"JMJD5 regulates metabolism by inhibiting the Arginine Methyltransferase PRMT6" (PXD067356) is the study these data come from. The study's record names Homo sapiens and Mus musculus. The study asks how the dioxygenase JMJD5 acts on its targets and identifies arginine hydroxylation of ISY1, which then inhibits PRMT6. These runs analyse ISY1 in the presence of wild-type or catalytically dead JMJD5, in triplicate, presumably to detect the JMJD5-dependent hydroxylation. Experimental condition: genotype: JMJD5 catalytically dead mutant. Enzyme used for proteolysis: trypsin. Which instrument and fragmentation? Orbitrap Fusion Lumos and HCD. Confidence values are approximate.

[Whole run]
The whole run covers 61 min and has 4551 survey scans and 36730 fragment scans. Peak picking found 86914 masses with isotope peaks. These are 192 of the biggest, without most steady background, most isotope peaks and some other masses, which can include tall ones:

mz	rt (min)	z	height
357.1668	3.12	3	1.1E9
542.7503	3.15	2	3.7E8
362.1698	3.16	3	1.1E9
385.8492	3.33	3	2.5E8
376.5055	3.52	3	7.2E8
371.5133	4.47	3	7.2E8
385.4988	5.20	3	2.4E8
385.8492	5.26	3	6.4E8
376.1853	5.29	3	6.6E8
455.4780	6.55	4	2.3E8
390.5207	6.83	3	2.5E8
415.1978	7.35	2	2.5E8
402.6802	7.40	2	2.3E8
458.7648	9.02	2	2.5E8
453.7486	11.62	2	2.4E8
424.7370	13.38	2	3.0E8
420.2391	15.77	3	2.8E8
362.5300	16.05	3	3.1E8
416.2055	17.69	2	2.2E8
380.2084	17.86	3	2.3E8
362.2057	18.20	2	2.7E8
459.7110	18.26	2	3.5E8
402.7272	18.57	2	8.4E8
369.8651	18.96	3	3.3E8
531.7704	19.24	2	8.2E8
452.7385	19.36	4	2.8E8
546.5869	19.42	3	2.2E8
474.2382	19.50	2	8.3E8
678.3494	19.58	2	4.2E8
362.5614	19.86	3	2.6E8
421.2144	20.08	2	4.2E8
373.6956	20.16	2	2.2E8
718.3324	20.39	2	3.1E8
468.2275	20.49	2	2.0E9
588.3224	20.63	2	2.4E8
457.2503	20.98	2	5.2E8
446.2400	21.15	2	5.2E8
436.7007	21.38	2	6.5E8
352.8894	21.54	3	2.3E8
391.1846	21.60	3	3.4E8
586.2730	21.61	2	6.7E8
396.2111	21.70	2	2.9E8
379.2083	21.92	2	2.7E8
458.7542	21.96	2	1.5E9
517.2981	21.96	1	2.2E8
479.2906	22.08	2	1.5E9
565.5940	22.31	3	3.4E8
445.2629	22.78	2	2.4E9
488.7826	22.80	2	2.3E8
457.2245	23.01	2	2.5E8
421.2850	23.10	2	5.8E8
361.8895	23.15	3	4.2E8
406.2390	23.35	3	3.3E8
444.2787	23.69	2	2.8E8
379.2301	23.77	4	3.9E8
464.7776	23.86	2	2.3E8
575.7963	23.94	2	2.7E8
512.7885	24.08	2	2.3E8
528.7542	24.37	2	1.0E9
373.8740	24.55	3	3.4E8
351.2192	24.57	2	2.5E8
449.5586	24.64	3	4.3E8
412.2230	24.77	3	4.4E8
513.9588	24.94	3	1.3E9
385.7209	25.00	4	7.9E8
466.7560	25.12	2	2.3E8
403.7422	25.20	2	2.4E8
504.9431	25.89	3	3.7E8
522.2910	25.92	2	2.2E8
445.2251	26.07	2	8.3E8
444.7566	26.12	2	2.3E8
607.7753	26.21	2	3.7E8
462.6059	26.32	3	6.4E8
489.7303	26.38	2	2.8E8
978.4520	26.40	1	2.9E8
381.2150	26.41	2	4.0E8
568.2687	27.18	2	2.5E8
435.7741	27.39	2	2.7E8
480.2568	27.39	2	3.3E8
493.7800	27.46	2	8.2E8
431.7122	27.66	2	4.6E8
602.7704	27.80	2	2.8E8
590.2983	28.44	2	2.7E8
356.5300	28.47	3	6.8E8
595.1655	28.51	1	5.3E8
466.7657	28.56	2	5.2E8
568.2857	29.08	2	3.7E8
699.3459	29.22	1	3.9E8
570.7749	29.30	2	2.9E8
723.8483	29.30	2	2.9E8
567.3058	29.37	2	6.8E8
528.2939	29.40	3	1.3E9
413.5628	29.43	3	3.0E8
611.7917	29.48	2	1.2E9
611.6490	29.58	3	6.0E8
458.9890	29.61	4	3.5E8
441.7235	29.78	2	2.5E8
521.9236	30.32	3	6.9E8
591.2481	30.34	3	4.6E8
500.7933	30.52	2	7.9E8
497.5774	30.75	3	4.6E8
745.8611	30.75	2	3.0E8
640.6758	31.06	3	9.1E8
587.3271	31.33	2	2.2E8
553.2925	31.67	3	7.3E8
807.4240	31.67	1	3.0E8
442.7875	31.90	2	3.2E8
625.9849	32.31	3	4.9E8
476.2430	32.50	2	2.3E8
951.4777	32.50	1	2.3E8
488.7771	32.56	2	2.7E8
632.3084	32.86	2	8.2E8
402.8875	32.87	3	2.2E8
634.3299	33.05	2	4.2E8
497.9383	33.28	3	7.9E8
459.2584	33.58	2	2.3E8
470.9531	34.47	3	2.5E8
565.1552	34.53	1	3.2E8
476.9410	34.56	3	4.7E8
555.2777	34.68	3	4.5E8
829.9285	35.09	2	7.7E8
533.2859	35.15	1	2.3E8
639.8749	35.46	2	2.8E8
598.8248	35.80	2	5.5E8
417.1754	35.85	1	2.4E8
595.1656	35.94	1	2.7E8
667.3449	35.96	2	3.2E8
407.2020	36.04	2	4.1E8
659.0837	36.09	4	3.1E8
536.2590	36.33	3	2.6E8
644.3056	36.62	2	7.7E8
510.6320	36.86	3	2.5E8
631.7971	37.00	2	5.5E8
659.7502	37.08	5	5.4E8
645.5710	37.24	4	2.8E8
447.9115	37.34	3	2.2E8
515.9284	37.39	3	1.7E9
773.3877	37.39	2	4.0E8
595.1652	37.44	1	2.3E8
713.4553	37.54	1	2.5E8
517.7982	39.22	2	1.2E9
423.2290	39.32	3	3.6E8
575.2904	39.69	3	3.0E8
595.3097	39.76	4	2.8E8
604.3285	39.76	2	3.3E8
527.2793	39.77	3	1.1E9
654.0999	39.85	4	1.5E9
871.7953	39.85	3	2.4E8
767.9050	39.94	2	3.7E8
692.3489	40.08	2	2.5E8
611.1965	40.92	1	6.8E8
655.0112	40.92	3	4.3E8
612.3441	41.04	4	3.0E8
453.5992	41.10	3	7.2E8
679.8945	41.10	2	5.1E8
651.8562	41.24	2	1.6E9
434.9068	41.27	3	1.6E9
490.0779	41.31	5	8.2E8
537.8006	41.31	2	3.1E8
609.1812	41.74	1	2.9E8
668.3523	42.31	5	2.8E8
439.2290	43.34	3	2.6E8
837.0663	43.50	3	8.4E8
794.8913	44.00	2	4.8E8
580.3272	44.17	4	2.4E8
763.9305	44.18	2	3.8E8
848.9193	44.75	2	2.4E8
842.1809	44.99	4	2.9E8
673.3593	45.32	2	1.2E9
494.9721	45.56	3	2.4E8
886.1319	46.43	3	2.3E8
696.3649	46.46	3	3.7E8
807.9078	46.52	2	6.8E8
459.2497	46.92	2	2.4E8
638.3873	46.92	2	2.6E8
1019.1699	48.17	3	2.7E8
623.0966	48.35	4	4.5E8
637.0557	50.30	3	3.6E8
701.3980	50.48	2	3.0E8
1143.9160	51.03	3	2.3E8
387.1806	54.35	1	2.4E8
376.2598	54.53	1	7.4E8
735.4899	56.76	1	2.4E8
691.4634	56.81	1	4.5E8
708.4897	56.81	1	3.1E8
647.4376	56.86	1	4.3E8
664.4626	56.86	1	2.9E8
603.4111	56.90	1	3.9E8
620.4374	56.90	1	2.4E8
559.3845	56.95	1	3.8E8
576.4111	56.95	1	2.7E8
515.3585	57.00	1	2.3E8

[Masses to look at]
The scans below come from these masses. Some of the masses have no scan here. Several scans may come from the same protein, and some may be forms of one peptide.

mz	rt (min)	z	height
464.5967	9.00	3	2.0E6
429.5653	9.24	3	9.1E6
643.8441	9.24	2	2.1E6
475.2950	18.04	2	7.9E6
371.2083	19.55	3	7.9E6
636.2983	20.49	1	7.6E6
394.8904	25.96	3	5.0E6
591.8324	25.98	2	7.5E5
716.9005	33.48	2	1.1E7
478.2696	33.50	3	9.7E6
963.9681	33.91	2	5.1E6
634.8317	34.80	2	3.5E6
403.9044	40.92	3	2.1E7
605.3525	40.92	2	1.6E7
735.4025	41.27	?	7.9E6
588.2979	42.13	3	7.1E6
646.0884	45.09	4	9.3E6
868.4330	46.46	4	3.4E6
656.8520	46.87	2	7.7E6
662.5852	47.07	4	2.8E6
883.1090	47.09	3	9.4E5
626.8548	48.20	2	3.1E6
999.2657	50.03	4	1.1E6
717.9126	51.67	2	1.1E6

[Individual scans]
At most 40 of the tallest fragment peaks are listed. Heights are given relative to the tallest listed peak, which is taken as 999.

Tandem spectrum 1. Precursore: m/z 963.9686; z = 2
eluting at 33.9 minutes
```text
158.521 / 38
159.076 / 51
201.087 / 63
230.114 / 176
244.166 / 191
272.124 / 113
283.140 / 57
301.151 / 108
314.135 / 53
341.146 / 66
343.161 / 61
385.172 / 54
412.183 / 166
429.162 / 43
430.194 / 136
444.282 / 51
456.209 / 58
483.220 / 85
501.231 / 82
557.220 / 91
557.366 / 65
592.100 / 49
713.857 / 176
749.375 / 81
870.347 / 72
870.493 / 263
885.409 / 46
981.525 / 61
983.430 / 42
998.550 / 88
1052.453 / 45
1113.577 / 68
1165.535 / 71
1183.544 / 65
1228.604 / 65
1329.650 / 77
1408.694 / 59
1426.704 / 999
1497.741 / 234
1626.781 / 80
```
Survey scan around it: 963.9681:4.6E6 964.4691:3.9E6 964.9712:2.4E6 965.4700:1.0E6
Peaks accounted for: y(2) +PK 244.166 | y(4) +SL 444.282 | y(5) +L 557.366 | y(8) +PTD 870.493 | y(9) +Q 998.550 | y(10) +D 1113.577 | y(11) +D 1228.604 | y(12) +T 1329.650 | y(13) +P 1426.704 | y(13)++ 713.857 | y(14) +A 1497.741 | y(14)++ 749.375 | y(15) +E 1626.781 | b(2) +SA 159.076 | b(3) +A 230.114 | b(4) +A 301.151 | b(5) +E 430.194 | b(6) +A 501.231 | y(9)-NH3 981.525 | y(13)-H2O 1408.694 | b(4)-H2O 283.140 | b(5)-H2O 412.183 | b(6)-H2O 483.220 | int AE 201.087 | int AAE 272.124 | int PTD 314.135 | int DQP 341.146 | int AAAE 343.161 | int APTD 385.172 | int PTDD 429.162 | int PTDDQ 557.220
Best match: SAAAEAPTDDQPTDLSLPK (99%)

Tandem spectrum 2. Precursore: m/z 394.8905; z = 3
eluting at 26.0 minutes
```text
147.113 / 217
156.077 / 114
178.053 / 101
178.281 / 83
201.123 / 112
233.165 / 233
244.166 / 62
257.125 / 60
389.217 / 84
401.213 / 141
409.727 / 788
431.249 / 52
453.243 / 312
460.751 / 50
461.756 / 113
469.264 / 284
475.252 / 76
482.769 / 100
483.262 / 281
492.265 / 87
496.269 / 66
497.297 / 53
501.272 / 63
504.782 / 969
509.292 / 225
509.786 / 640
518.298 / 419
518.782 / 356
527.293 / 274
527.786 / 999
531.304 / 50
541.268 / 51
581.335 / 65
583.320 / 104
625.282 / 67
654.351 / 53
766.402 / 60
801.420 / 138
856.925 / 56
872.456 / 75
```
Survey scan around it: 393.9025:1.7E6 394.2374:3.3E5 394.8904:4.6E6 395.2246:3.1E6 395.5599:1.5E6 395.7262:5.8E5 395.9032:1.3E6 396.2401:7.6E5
Peaks accounted for: y(1) +K 147.113 | y(6) 766.402 | y(7)++ +R 461.756 | y(8)++ +L 518.298 | b(4) 531.304 | b(6)++ +MR 409.727 | b(7)++ +F 483.262 | b(8)++ +A 518.782 | y(2)-NH3 201.123 | y(7)-NH3++ 453.243 | y(8)-NH3++ 509.786 | b(6)-NH3 801.420 | b(6)-NH3++ 401.213 | a(2) 233.165 | p-NH3+++ 389.217
Best match: FLRNMRFAK (99%)

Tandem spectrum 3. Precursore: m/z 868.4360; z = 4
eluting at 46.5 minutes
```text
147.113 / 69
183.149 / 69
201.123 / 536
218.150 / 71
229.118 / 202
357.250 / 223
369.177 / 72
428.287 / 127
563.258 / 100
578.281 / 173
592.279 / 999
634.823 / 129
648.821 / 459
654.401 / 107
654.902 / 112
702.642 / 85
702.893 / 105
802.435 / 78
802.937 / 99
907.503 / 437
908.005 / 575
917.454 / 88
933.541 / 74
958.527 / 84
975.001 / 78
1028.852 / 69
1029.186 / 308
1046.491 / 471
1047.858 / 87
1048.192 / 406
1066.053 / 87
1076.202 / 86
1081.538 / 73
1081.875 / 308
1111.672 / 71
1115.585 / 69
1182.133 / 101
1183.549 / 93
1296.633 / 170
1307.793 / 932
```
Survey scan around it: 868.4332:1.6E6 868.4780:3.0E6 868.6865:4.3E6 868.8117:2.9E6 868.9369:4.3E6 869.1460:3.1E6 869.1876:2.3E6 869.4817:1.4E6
Peaks accounted for: y(1) +K 147.113 | y(2) +A 218.150 | y(4) +PL 428.287 | y(15)++ 802.435 | y(17)++ +PL 907.503 | y(28)+++ 1028.852 | y(29)+++ +G 1047.858 | y(30)+++ +T 1081.538 | b(2) +DL 229.118 | b(4)-H2O 369.177 | a(2) 201.123 | y(15)++ 13C 802.937 | y(17)++ 13C 908.005
Best match: DLTGPMNENHGLNYTPLLYSRGNPGIMSPLAK (90%)

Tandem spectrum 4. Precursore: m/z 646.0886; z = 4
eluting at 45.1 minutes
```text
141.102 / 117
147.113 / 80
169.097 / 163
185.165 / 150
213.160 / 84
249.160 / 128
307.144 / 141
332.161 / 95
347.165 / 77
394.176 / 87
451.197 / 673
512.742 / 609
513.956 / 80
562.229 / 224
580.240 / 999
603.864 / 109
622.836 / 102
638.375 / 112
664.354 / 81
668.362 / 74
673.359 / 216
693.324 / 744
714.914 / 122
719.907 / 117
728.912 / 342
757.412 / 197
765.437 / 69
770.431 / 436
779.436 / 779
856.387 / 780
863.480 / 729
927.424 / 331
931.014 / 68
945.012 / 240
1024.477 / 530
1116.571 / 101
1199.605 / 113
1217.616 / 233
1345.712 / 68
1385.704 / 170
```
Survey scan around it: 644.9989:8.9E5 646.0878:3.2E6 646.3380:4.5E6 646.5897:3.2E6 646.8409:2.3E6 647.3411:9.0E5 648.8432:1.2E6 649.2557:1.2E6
Peaks accounted for: y(1) +K 147.113 | y(2) +C(cam) 307.144 | y(3) +S 394.176 | y(4) +G 451.197 | y(5) +E 580.240 | y(6) +L 693.324 | y(6)++ 347.165 | y(7) +Y 856.387 | y(8) +A 927.424 | y(9) +P 1024.477 | y(9)++ 512.742 | b(2) +LV 213.160 | b(6) 668.362 | b(11)++ 603.864 | b(13)++ +SY 728.912 | b(14)++ +T 779.436 | b(16)++ +PA 863.480 | b(17)++ +Y 945.012 | y(5)-H2O 562.229 | b(12)-H2O++ 638.375 | b(13)-H2O++ 719.907 | b(14)-H2O++ 770.431 | a(2) 185.165 | int PA-CO 141.102 | int PA 169.097 | int PAY 332.161
Best match: LVKPDDIGRLVSYTPAYLEGSC(cam)K (99%)

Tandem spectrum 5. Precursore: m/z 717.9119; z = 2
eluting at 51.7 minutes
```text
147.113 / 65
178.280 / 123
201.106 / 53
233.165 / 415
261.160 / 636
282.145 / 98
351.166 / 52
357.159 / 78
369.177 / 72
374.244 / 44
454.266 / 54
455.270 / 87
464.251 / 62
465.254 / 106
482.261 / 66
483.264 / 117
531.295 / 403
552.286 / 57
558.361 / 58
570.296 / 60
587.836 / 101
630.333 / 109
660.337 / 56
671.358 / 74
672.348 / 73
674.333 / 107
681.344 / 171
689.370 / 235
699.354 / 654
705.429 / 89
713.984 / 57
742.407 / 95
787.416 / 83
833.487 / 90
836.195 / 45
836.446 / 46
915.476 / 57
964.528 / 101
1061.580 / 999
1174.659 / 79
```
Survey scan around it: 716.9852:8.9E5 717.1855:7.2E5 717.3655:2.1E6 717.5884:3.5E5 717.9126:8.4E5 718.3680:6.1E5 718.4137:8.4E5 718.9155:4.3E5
Peaks accounted for: y(1) +K 147.113 | y(5) 558.361 | y(6) +F 705.429 | y(7) +Q 833.487 | y(8) +M 964.528 | y(9) +P 1061.580 | y(9)++ 531.295 | y(10) +I 1174.659 | y(10)++ 587.836 | b(2) +LF 261.160 | b(3) +I 374.244 | a(2) 233.165 | int PMQ 357.159 | int PMQFGI 674.333
Best match: LFIPMQFGIIQK (99%)

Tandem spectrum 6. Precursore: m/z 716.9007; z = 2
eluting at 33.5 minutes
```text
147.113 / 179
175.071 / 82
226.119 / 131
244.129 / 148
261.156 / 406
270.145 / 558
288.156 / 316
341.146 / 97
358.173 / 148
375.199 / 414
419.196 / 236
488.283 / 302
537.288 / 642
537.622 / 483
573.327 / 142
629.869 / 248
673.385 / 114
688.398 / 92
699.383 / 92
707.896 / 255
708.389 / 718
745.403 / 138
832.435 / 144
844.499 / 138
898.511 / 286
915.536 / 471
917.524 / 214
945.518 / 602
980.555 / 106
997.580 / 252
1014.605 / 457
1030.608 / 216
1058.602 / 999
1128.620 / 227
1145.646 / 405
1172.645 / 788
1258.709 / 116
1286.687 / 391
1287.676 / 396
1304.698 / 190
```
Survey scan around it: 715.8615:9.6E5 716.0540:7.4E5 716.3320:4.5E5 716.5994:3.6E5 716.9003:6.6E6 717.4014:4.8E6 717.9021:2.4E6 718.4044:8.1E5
Peaks accounted for: y(1) +K 147.113 | y(2) +N 261.156 | y(3) +N 375.199 | y(4) +L 488.283 | y(6) +SI 688.398 | y(7) +R 844.499 | y(8) +A 915.536 | y(9) +V 1014.605 | y(10) +M 1145.646 | y(10)++ 573.327 | y(11)++ +L 629.869 | y(12)++ +S 673.385 | b(2) +SS 175.071 | b(3) +L 288.156 | b(4) +M 419.196 | b(7) +VAR 745.403 | b(8) +S 832.435 | b(9) +I 945.518 | b(10) +L 1058.602 | b(11) +N 1172.645 | b(12) +N 1286.687 | y(2)-NH3 244.129 | y(3)-NH3 358.173 | y(8)-NH3 898.511 | y(9)-NH3 997.580 | y(10)-NH3 1128.620 | b(3)-H2O 270.145 | a(9) 917.524 | a(10) 1030.608 | p-H2O++ 707.896 | p-NH3++ 708.389
Best match: SSLMVARSILNNK (99%)

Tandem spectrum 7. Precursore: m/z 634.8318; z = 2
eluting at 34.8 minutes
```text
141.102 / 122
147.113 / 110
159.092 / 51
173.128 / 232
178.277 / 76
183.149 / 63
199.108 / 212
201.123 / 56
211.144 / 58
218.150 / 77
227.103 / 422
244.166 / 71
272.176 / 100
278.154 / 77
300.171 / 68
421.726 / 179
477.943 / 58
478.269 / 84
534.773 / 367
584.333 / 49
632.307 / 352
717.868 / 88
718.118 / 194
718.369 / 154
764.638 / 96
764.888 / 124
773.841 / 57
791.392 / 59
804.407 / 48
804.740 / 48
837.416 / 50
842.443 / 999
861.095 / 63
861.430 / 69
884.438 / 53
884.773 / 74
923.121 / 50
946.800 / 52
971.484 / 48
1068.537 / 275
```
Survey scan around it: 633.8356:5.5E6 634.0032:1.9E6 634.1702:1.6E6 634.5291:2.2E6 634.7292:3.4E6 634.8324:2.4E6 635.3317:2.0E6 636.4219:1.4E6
Peaks accounted for: y(1) +K 147.113 | y(2) +M 278.154 | y(6) 632.307 | y(8) +PL 842.443 | y(8)++ 421.726 | y(9) +E 971.484 | y(10) +P 1068.537 | y(10)++ 534.773 | b(2) +SI 201.123 | a(2) 173.128 | int IP-CO 183.149 | int PE-CO 199.108 | int IP 211.144 | int PE 227.103
Best match: SIPEPLPAADMK (99%)

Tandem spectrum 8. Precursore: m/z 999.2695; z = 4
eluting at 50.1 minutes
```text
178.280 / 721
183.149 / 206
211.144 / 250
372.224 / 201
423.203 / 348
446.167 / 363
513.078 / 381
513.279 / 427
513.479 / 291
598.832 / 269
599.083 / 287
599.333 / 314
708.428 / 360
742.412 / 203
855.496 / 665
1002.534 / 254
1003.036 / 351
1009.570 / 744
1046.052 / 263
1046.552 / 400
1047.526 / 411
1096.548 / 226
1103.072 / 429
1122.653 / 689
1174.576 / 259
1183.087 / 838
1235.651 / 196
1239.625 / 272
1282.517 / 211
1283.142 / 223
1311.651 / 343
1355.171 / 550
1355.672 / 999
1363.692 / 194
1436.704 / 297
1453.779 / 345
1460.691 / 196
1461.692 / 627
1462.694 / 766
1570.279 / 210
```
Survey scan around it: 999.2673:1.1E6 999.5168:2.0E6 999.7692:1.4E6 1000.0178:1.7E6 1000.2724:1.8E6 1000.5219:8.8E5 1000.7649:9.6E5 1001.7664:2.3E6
Peaks accounted for: y(12) 1363.692 | y(18)++ 1002.534 | y(19)++ +S 1046.052 | y(20)++ +N 1103.072 | y(21)++ +C(cam) 1183.087 | y(22)++ +L 1239.625 | y(23)++ +S 1283.142 | y(24)++ +G 1311.651 | y(25)++ +S 1355.171 | y(26)++ +Y 1436.704 | y(29)++ +PGL 1570.279 | b(2) +LP 211.144 | b(7) 708.428 | b(8) +F 855.496 | b(10) +PG 1009.570 | b(11) +L 1122.653 | y(21)-NH3++ 1174.576 | a(2) 183.149 | y(18)++ 13C 1003.036 | y(19)++ 13C 1046.552 | y(25)++ 13C 1355.672
Best match: LPLSSPIFPGLYSGSLC(cam)NSGLNSRLPAGYSHSLQYLK (90%)

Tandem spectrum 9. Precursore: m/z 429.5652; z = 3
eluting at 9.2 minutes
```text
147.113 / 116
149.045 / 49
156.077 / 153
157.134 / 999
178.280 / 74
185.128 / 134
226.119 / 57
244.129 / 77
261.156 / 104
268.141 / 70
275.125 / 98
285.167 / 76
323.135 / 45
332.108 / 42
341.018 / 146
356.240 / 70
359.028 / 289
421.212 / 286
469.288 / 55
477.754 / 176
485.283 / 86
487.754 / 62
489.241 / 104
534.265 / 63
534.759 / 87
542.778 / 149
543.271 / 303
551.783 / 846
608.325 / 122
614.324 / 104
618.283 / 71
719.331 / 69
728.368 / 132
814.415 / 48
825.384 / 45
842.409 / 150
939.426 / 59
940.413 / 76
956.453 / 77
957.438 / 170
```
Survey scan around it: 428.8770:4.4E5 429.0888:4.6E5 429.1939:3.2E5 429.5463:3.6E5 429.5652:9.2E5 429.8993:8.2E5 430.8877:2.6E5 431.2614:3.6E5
Peaks accounted for: y(1) +K 147.113 | y(2) +N 261.156 | y(4) +NN 489.241 | y(5) +E 618.283 | y(6) +T 719.331 | y(8)++ +RV 487.754 | y(9)++ +Q 551.783 | y(10)++ +I 608.325 | b(2) +AI 185.128 | b(4) +QR 469.288 | y(2)-NH3 244.129 | y(9)-H2O++ 542.778 | y(9)-NH3++ 543.271 | a(2) 157.134 | int QR 285.167 | int QRVT 485.283
Best match: AIQRVTENNNK (99%)

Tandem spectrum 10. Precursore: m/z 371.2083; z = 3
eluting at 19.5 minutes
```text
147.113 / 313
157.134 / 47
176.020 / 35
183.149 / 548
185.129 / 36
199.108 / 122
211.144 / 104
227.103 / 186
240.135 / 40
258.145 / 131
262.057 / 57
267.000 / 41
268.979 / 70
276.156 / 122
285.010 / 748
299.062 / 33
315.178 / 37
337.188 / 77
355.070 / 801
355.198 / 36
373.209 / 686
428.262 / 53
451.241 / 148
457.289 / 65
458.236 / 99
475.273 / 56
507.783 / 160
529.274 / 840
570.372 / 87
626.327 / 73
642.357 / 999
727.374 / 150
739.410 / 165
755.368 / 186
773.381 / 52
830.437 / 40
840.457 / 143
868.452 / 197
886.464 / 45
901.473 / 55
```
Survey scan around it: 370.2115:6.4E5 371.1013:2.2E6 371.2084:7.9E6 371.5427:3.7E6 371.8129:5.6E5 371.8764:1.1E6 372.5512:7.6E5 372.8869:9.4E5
Peaks accounted for: y(1) +K 147.113 | y(2) +E 276.156 | y(3) +P 373.209 | y(7) 830.437 | y(8) +A 901.473 | y(8)++ 451.241 | y(9)++ +L 507.783 | b(2) +PL 211.144 | b(7) 739.410 | y(2)-H2O 258.145 | y(3)-H2O 355.198 | a(2) 183.149 | int ASR 315.178 | int LASR 428.262 | int SRVD 458.236
Best match: PLASRVDPEK (99%)

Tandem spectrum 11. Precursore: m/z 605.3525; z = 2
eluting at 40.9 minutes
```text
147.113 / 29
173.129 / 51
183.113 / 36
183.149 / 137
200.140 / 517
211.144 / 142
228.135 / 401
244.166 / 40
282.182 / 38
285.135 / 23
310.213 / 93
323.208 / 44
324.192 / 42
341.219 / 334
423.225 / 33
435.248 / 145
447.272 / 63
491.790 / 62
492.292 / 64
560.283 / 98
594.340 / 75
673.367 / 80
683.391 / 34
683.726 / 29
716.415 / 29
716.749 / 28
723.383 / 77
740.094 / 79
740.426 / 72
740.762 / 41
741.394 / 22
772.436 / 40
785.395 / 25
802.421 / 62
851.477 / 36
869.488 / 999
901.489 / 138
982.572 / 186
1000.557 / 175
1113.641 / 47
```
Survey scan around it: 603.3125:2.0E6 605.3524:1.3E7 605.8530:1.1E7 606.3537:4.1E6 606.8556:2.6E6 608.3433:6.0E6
Peaks accounted for: y(1) +K 147.113 | y(3) +FE 423.225 | y(4) +H 560.283 | y(5) +L 673.367 | y(6) +V 772.436 | y(7) +P 869.488 | y(7)++ 435.248 | y(8) +L 982.572 | y(8)++ 491.790 | b(2) +NL 228.135 | b(3) +L 341.219 | y(7)-H2O 851.477 | b(3)-H2O 323.208 | b(3)-NH3 324.192 | a(2) 200.140 | int LP-CO 183.149 | int LP 211.144 | int HF 285.135 | int LPV 310.213 | int PVLH 447.272 | int PVLHF 594.340 | int PVLHFE 723.383 | y(8)++ 13C 492.292
Best match: NLLPVLHFEK (99%)

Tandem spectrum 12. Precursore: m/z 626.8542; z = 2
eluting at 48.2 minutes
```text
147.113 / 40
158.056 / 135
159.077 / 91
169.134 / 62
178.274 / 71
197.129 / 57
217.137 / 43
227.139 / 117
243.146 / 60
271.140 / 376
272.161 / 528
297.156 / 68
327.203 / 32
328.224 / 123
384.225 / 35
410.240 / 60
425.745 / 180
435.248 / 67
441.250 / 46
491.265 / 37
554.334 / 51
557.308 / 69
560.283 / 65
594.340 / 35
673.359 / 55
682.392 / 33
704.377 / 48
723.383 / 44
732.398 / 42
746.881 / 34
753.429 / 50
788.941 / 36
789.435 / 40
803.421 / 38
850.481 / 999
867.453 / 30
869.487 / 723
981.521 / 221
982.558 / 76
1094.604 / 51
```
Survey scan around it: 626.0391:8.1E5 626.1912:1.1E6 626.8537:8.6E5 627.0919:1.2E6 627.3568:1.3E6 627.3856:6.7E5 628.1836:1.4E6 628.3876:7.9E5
Against scan 11, this peptide measures about 43.00 Da heavier. Shared peaks include that scan's y(1), y(4), y(7) and y(7)++. Shifted by that mass: scan 11's b(2) to 271.140, b(3) to 384.225.
Peaks accounted for: y(1) +K 147.113 | y(4) +HFE 560.283 | y(7) +PVL 869.487 | y(7)++ 435.248 | b(1) +(carb)-N 158.056 | b(2) +L 271.140 | b(3) +L 384.225 | a(2) 243.146 | int PVLHF 594.340 | int PVLHFE 723.383
Best match: (carb)-NLLPVLHFEK (85%)

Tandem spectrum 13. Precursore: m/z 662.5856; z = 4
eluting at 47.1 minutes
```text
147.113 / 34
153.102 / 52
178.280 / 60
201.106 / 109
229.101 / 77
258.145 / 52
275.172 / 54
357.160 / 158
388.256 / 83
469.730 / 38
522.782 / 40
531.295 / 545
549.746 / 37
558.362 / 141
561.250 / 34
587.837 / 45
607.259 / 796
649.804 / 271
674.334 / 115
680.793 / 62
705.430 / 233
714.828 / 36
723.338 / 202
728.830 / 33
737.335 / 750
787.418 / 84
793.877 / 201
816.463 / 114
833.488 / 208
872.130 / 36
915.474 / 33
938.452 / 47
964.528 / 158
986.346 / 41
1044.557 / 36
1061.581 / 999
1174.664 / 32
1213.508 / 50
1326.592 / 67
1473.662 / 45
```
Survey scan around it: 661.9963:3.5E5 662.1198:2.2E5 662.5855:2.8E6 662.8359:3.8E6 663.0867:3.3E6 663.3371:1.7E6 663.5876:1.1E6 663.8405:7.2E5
Compared with scan 5, the neutral mass is about 1212.50 Da heavier. Recurring here: that scan's y(5), y(6), y(7), y(8), y(9), y(9)++, y(10) and y(10)++. Moved by the same mass: scan 5's b(2) to 1473.662 (b(13) here).
Peaks accounted for: y(1) +K 147.113 | y(2) +Q 275.172 | y(3) +I 388.256 | y(5) +GI 558.362 | y(6) +F 705.430 | y(7) +Q 833.488 | y(8) +M 964.528 | y(9) +P 1061.581 | y(9)++ 531.295 | y(10) +I 1174.664 | y(10)++ 587.837 | b(9) 938.452 | b(9)++ 469.730 | b(10)++ +C(cam) 549.746 | b(11) +D 1213.508 | b(11)++ 607.259 | b(12) +L 1326.592 | b(13) +F 1473.662 | b(13)++ 737.335 | b(14)++ +I 793.877 | y(2)-NH3 258.145 | y(7)-NH3 816.463 | y(9)-NH3 1044.557 | y(9)-NH3++ 522.782 | int PM-CO 201.106 | int PM 229.101 | int PMQ 357.160 | int PMQFG 561.250 | int PMQFGI 674.334
Best match: KVEAAHC(cam)AAC(cam)DLFIPMQFGIIQK (99%)

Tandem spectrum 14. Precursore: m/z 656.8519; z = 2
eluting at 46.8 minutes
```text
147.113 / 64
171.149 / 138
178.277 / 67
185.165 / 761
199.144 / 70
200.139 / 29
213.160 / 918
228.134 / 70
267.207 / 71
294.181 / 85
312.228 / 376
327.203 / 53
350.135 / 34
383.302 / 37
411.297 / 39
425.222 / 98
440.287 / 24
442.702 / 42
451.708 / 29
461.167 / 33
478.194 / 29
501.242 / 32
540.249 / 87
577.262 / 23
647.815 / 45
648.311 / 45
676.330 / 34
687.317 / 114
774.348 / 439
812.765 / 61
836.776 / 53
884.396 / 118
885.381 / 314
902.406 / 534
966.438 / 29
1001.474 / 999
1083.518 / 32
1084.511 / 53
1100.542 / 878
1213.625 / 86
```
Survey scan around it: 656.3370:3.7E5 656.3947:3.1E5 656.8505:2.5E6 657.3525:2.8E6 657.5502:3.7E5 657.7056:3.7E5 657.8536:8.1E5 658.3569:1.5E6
Peaks accounted for: y(1) +K 147.113 | y(2) +F 294.181 | y(3) +M 425.222 | y(4) +D 540.249 | y(5) +F 687.317 | y(6) +S 774.348 | y(7) +Q 902.406 | y(7)++ 451.708 | y(8) +V 1001.474 | y(8)++ 501.242 | y(9) +V 1100.542 | y(10) +L 1213.625 | b(2) +VL 213.160 | b(3) +V 312.228 | b(4) +V 411.297 | y(7)-H2O 884.396 | y(7)-NH3 885.381 | y(7)-H2O++ 442.702 | y(9)-NH3 1083.518 | a(2) 185.165 | a(4) 383.302 | int VV-CO 171.149 | int VV 199.144 | int VQ-CO 200.139 | int VQ 228.134 | int VVQ 327.203 | int SFD 350.135 | int LVVQ 440.287 | int QSFD 478.194
Best match: VLVVQSFDMFK (99%)

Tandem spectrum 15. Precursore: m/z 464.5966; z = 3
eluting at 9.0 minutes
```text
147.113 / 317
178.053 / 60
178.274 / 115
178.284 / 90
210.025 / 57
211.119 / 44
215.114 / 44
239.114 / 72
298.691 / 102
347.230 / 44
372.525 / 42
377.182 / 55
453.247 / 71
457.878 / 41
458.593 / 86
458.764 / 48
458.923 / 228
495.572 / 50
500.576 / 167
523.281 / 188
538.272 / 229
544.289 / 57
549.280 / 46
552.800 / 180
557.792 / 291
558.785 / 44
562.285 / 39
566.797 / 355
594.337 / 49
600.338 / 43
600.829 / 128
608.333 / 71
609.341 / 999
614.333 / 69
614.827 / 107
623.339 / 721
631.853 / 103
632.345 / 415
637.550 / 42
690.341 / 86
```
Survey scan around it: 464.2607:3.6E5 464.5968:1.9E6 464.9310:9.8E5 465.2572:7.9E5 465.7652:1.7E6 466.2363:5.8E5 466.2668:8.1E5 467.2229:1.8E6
Peaks accounted for: y(1) +K 147.113 | y(3) +SL 347.230 | y(10)++ 632.345 | b(7)++ 458.764 | b(8)++ +E 523.281 | b(9)++ +S 566.797 | b(10)++ +L 623.339 | y(7)-H2O++ 453.247 | b(9)-H2O++ 557.792 | b(10)-H2O++ 614.333 | b(10)-NH3++ 614.827 | p-H2O+++ 458.593 | p-NH3+++ 458.923
Best match: KPRSQRYESLK (98%)

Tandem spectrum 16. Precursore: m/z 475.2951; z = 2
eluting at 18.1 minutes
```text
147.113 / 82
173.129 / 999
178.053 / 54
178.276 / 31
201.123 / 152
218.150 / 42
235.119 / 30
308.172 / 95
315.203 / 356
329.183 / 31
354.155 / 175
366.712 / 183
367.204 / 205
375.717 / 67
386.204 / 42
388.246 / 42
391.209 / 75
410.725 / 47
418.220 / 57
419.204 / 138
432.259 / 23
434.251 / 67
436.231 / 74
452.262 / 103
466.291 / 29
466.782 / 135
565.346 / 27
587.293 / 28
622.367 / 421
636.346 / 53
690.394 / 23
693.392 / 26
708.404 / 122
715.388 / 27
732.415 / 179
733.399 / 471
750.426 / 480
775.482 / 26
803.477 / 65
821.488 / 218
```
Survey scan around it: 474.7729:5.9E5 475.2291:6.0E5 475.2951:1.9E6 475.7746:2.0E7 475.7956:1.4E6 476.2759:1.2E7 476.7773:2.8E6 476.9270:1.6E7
Peaks accounted for: y(1) +K 147.113 | y(5) 708.404 | y(6) +L 821.488 | b(5) 690.394 | b(6) +L 803.477 | a(6) 775.482 | p-H2O++ 466.291 | p-NH3++ 466.782
Best match: KLERYLK (50%) / KILREYK (35%)
Another sequence also explains some of the peaks.
Apparently also in the isolation window: SIQGIHPAK (2+), giving b(2) 201.123 | y(2) 218.150 | y(3) 315.203 | b(3) 329.183 | b(4) 386.204 | y(4) 452.262 | y(5) 565.346 | y(6) 622.367 | b(6) 636.346 | b(7) 733.399 | y(7) 750.426

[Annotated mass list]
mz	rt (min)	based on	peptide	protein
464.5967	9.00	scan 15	KPRSQRYESLK	RPL29
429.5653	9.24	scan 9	AIQRVTENNNK	FBXO5
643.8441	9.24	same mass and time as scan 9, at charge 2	AIQRVTENNNK	FBXO5
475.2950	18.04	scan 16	KLERYLK (uncertain)	AKAP8L, if the peptide is right
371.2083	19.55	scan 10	PLASRVDPEK	ARID5B
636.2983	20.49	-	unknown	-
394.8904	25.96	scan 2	FLRNMRFAK	RPL29
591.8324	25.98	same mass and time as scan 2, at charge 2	FLRNMRFAK	RPL29
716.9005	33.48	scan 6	SSLMVARSILNNK	AKAP8L
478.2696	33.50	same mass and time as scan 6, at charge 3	SSLMVARSILNNK	AKAP8L
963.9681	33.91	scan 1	SAAAEAPTDDQPTDLSLPK	ARID5B
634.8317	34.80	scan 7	SIPEPLPAADMK	ARID5B
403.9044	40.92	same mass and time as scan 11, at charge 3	NLLPVLHFEK	FBXO5
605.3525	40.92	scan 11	NLLPVLHFEK	FBXO5
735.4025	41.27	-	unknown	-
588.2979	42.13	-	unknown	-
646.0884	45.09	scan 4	LVKPDDIGRLVSYTPAYLEGSC(cam)K	FBXO5
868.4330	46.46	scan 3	DLTGPMNENHGLNYTPLLYSRGNPGIMSPLAK	ARID5B
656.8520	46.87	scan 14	VLVVQSFDMFK	ARID5B
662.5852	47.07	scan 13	KVEAAHC(cam)AAC(cam)DLFIPMQFGIIQK	AKAP8L
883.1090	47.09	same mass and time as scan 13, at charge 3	KVEAAHC(cam)AAC(cam)DLFIPMQFGIIQK	AKAP8L
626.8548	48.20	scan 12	(carb)-NLLPVLHFEK	FBXO5
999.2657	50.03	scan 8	LPLSSPIFPGLYSGSLC(cam)NSGLNSRLPAGYSHSLQYLK	ARID5B
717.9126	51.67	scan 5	LFIPMQFGIIQK	AKAP8L

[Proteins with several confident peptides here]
- Scans 1, 3, 7, 8, 10 and 14: 6 peptides of AT-rich interactive domain-containing protein 5B (ARID5B, Q14865). These scans cover residues 483-494, 507-516, 648-658, 661-692, 894-912 and 1071-1107 of its 1188 residues.
- Scans 2 and 15: 2 peptides of Large ribosomal subunit protein eL29 (RPL29, P47914). These scans cover residues 23-33 and 39-47 of its 159 residues.
- Scans 4, 9, 11 and 12: 3 peptides of F-box only protein 5 (FBXO5, Q9UKT4). These scans cover residues 62-84, 190-199 and 298-308 of its 447 residues.
- Scans 5, 6 and 13: 3 peptides of A-kinase anchor protein 8-like (AKAP8L, Q9ULX6). These scans cover residues 478-500 and 521-533 of its 646 residues. Scan 16 may belong here too.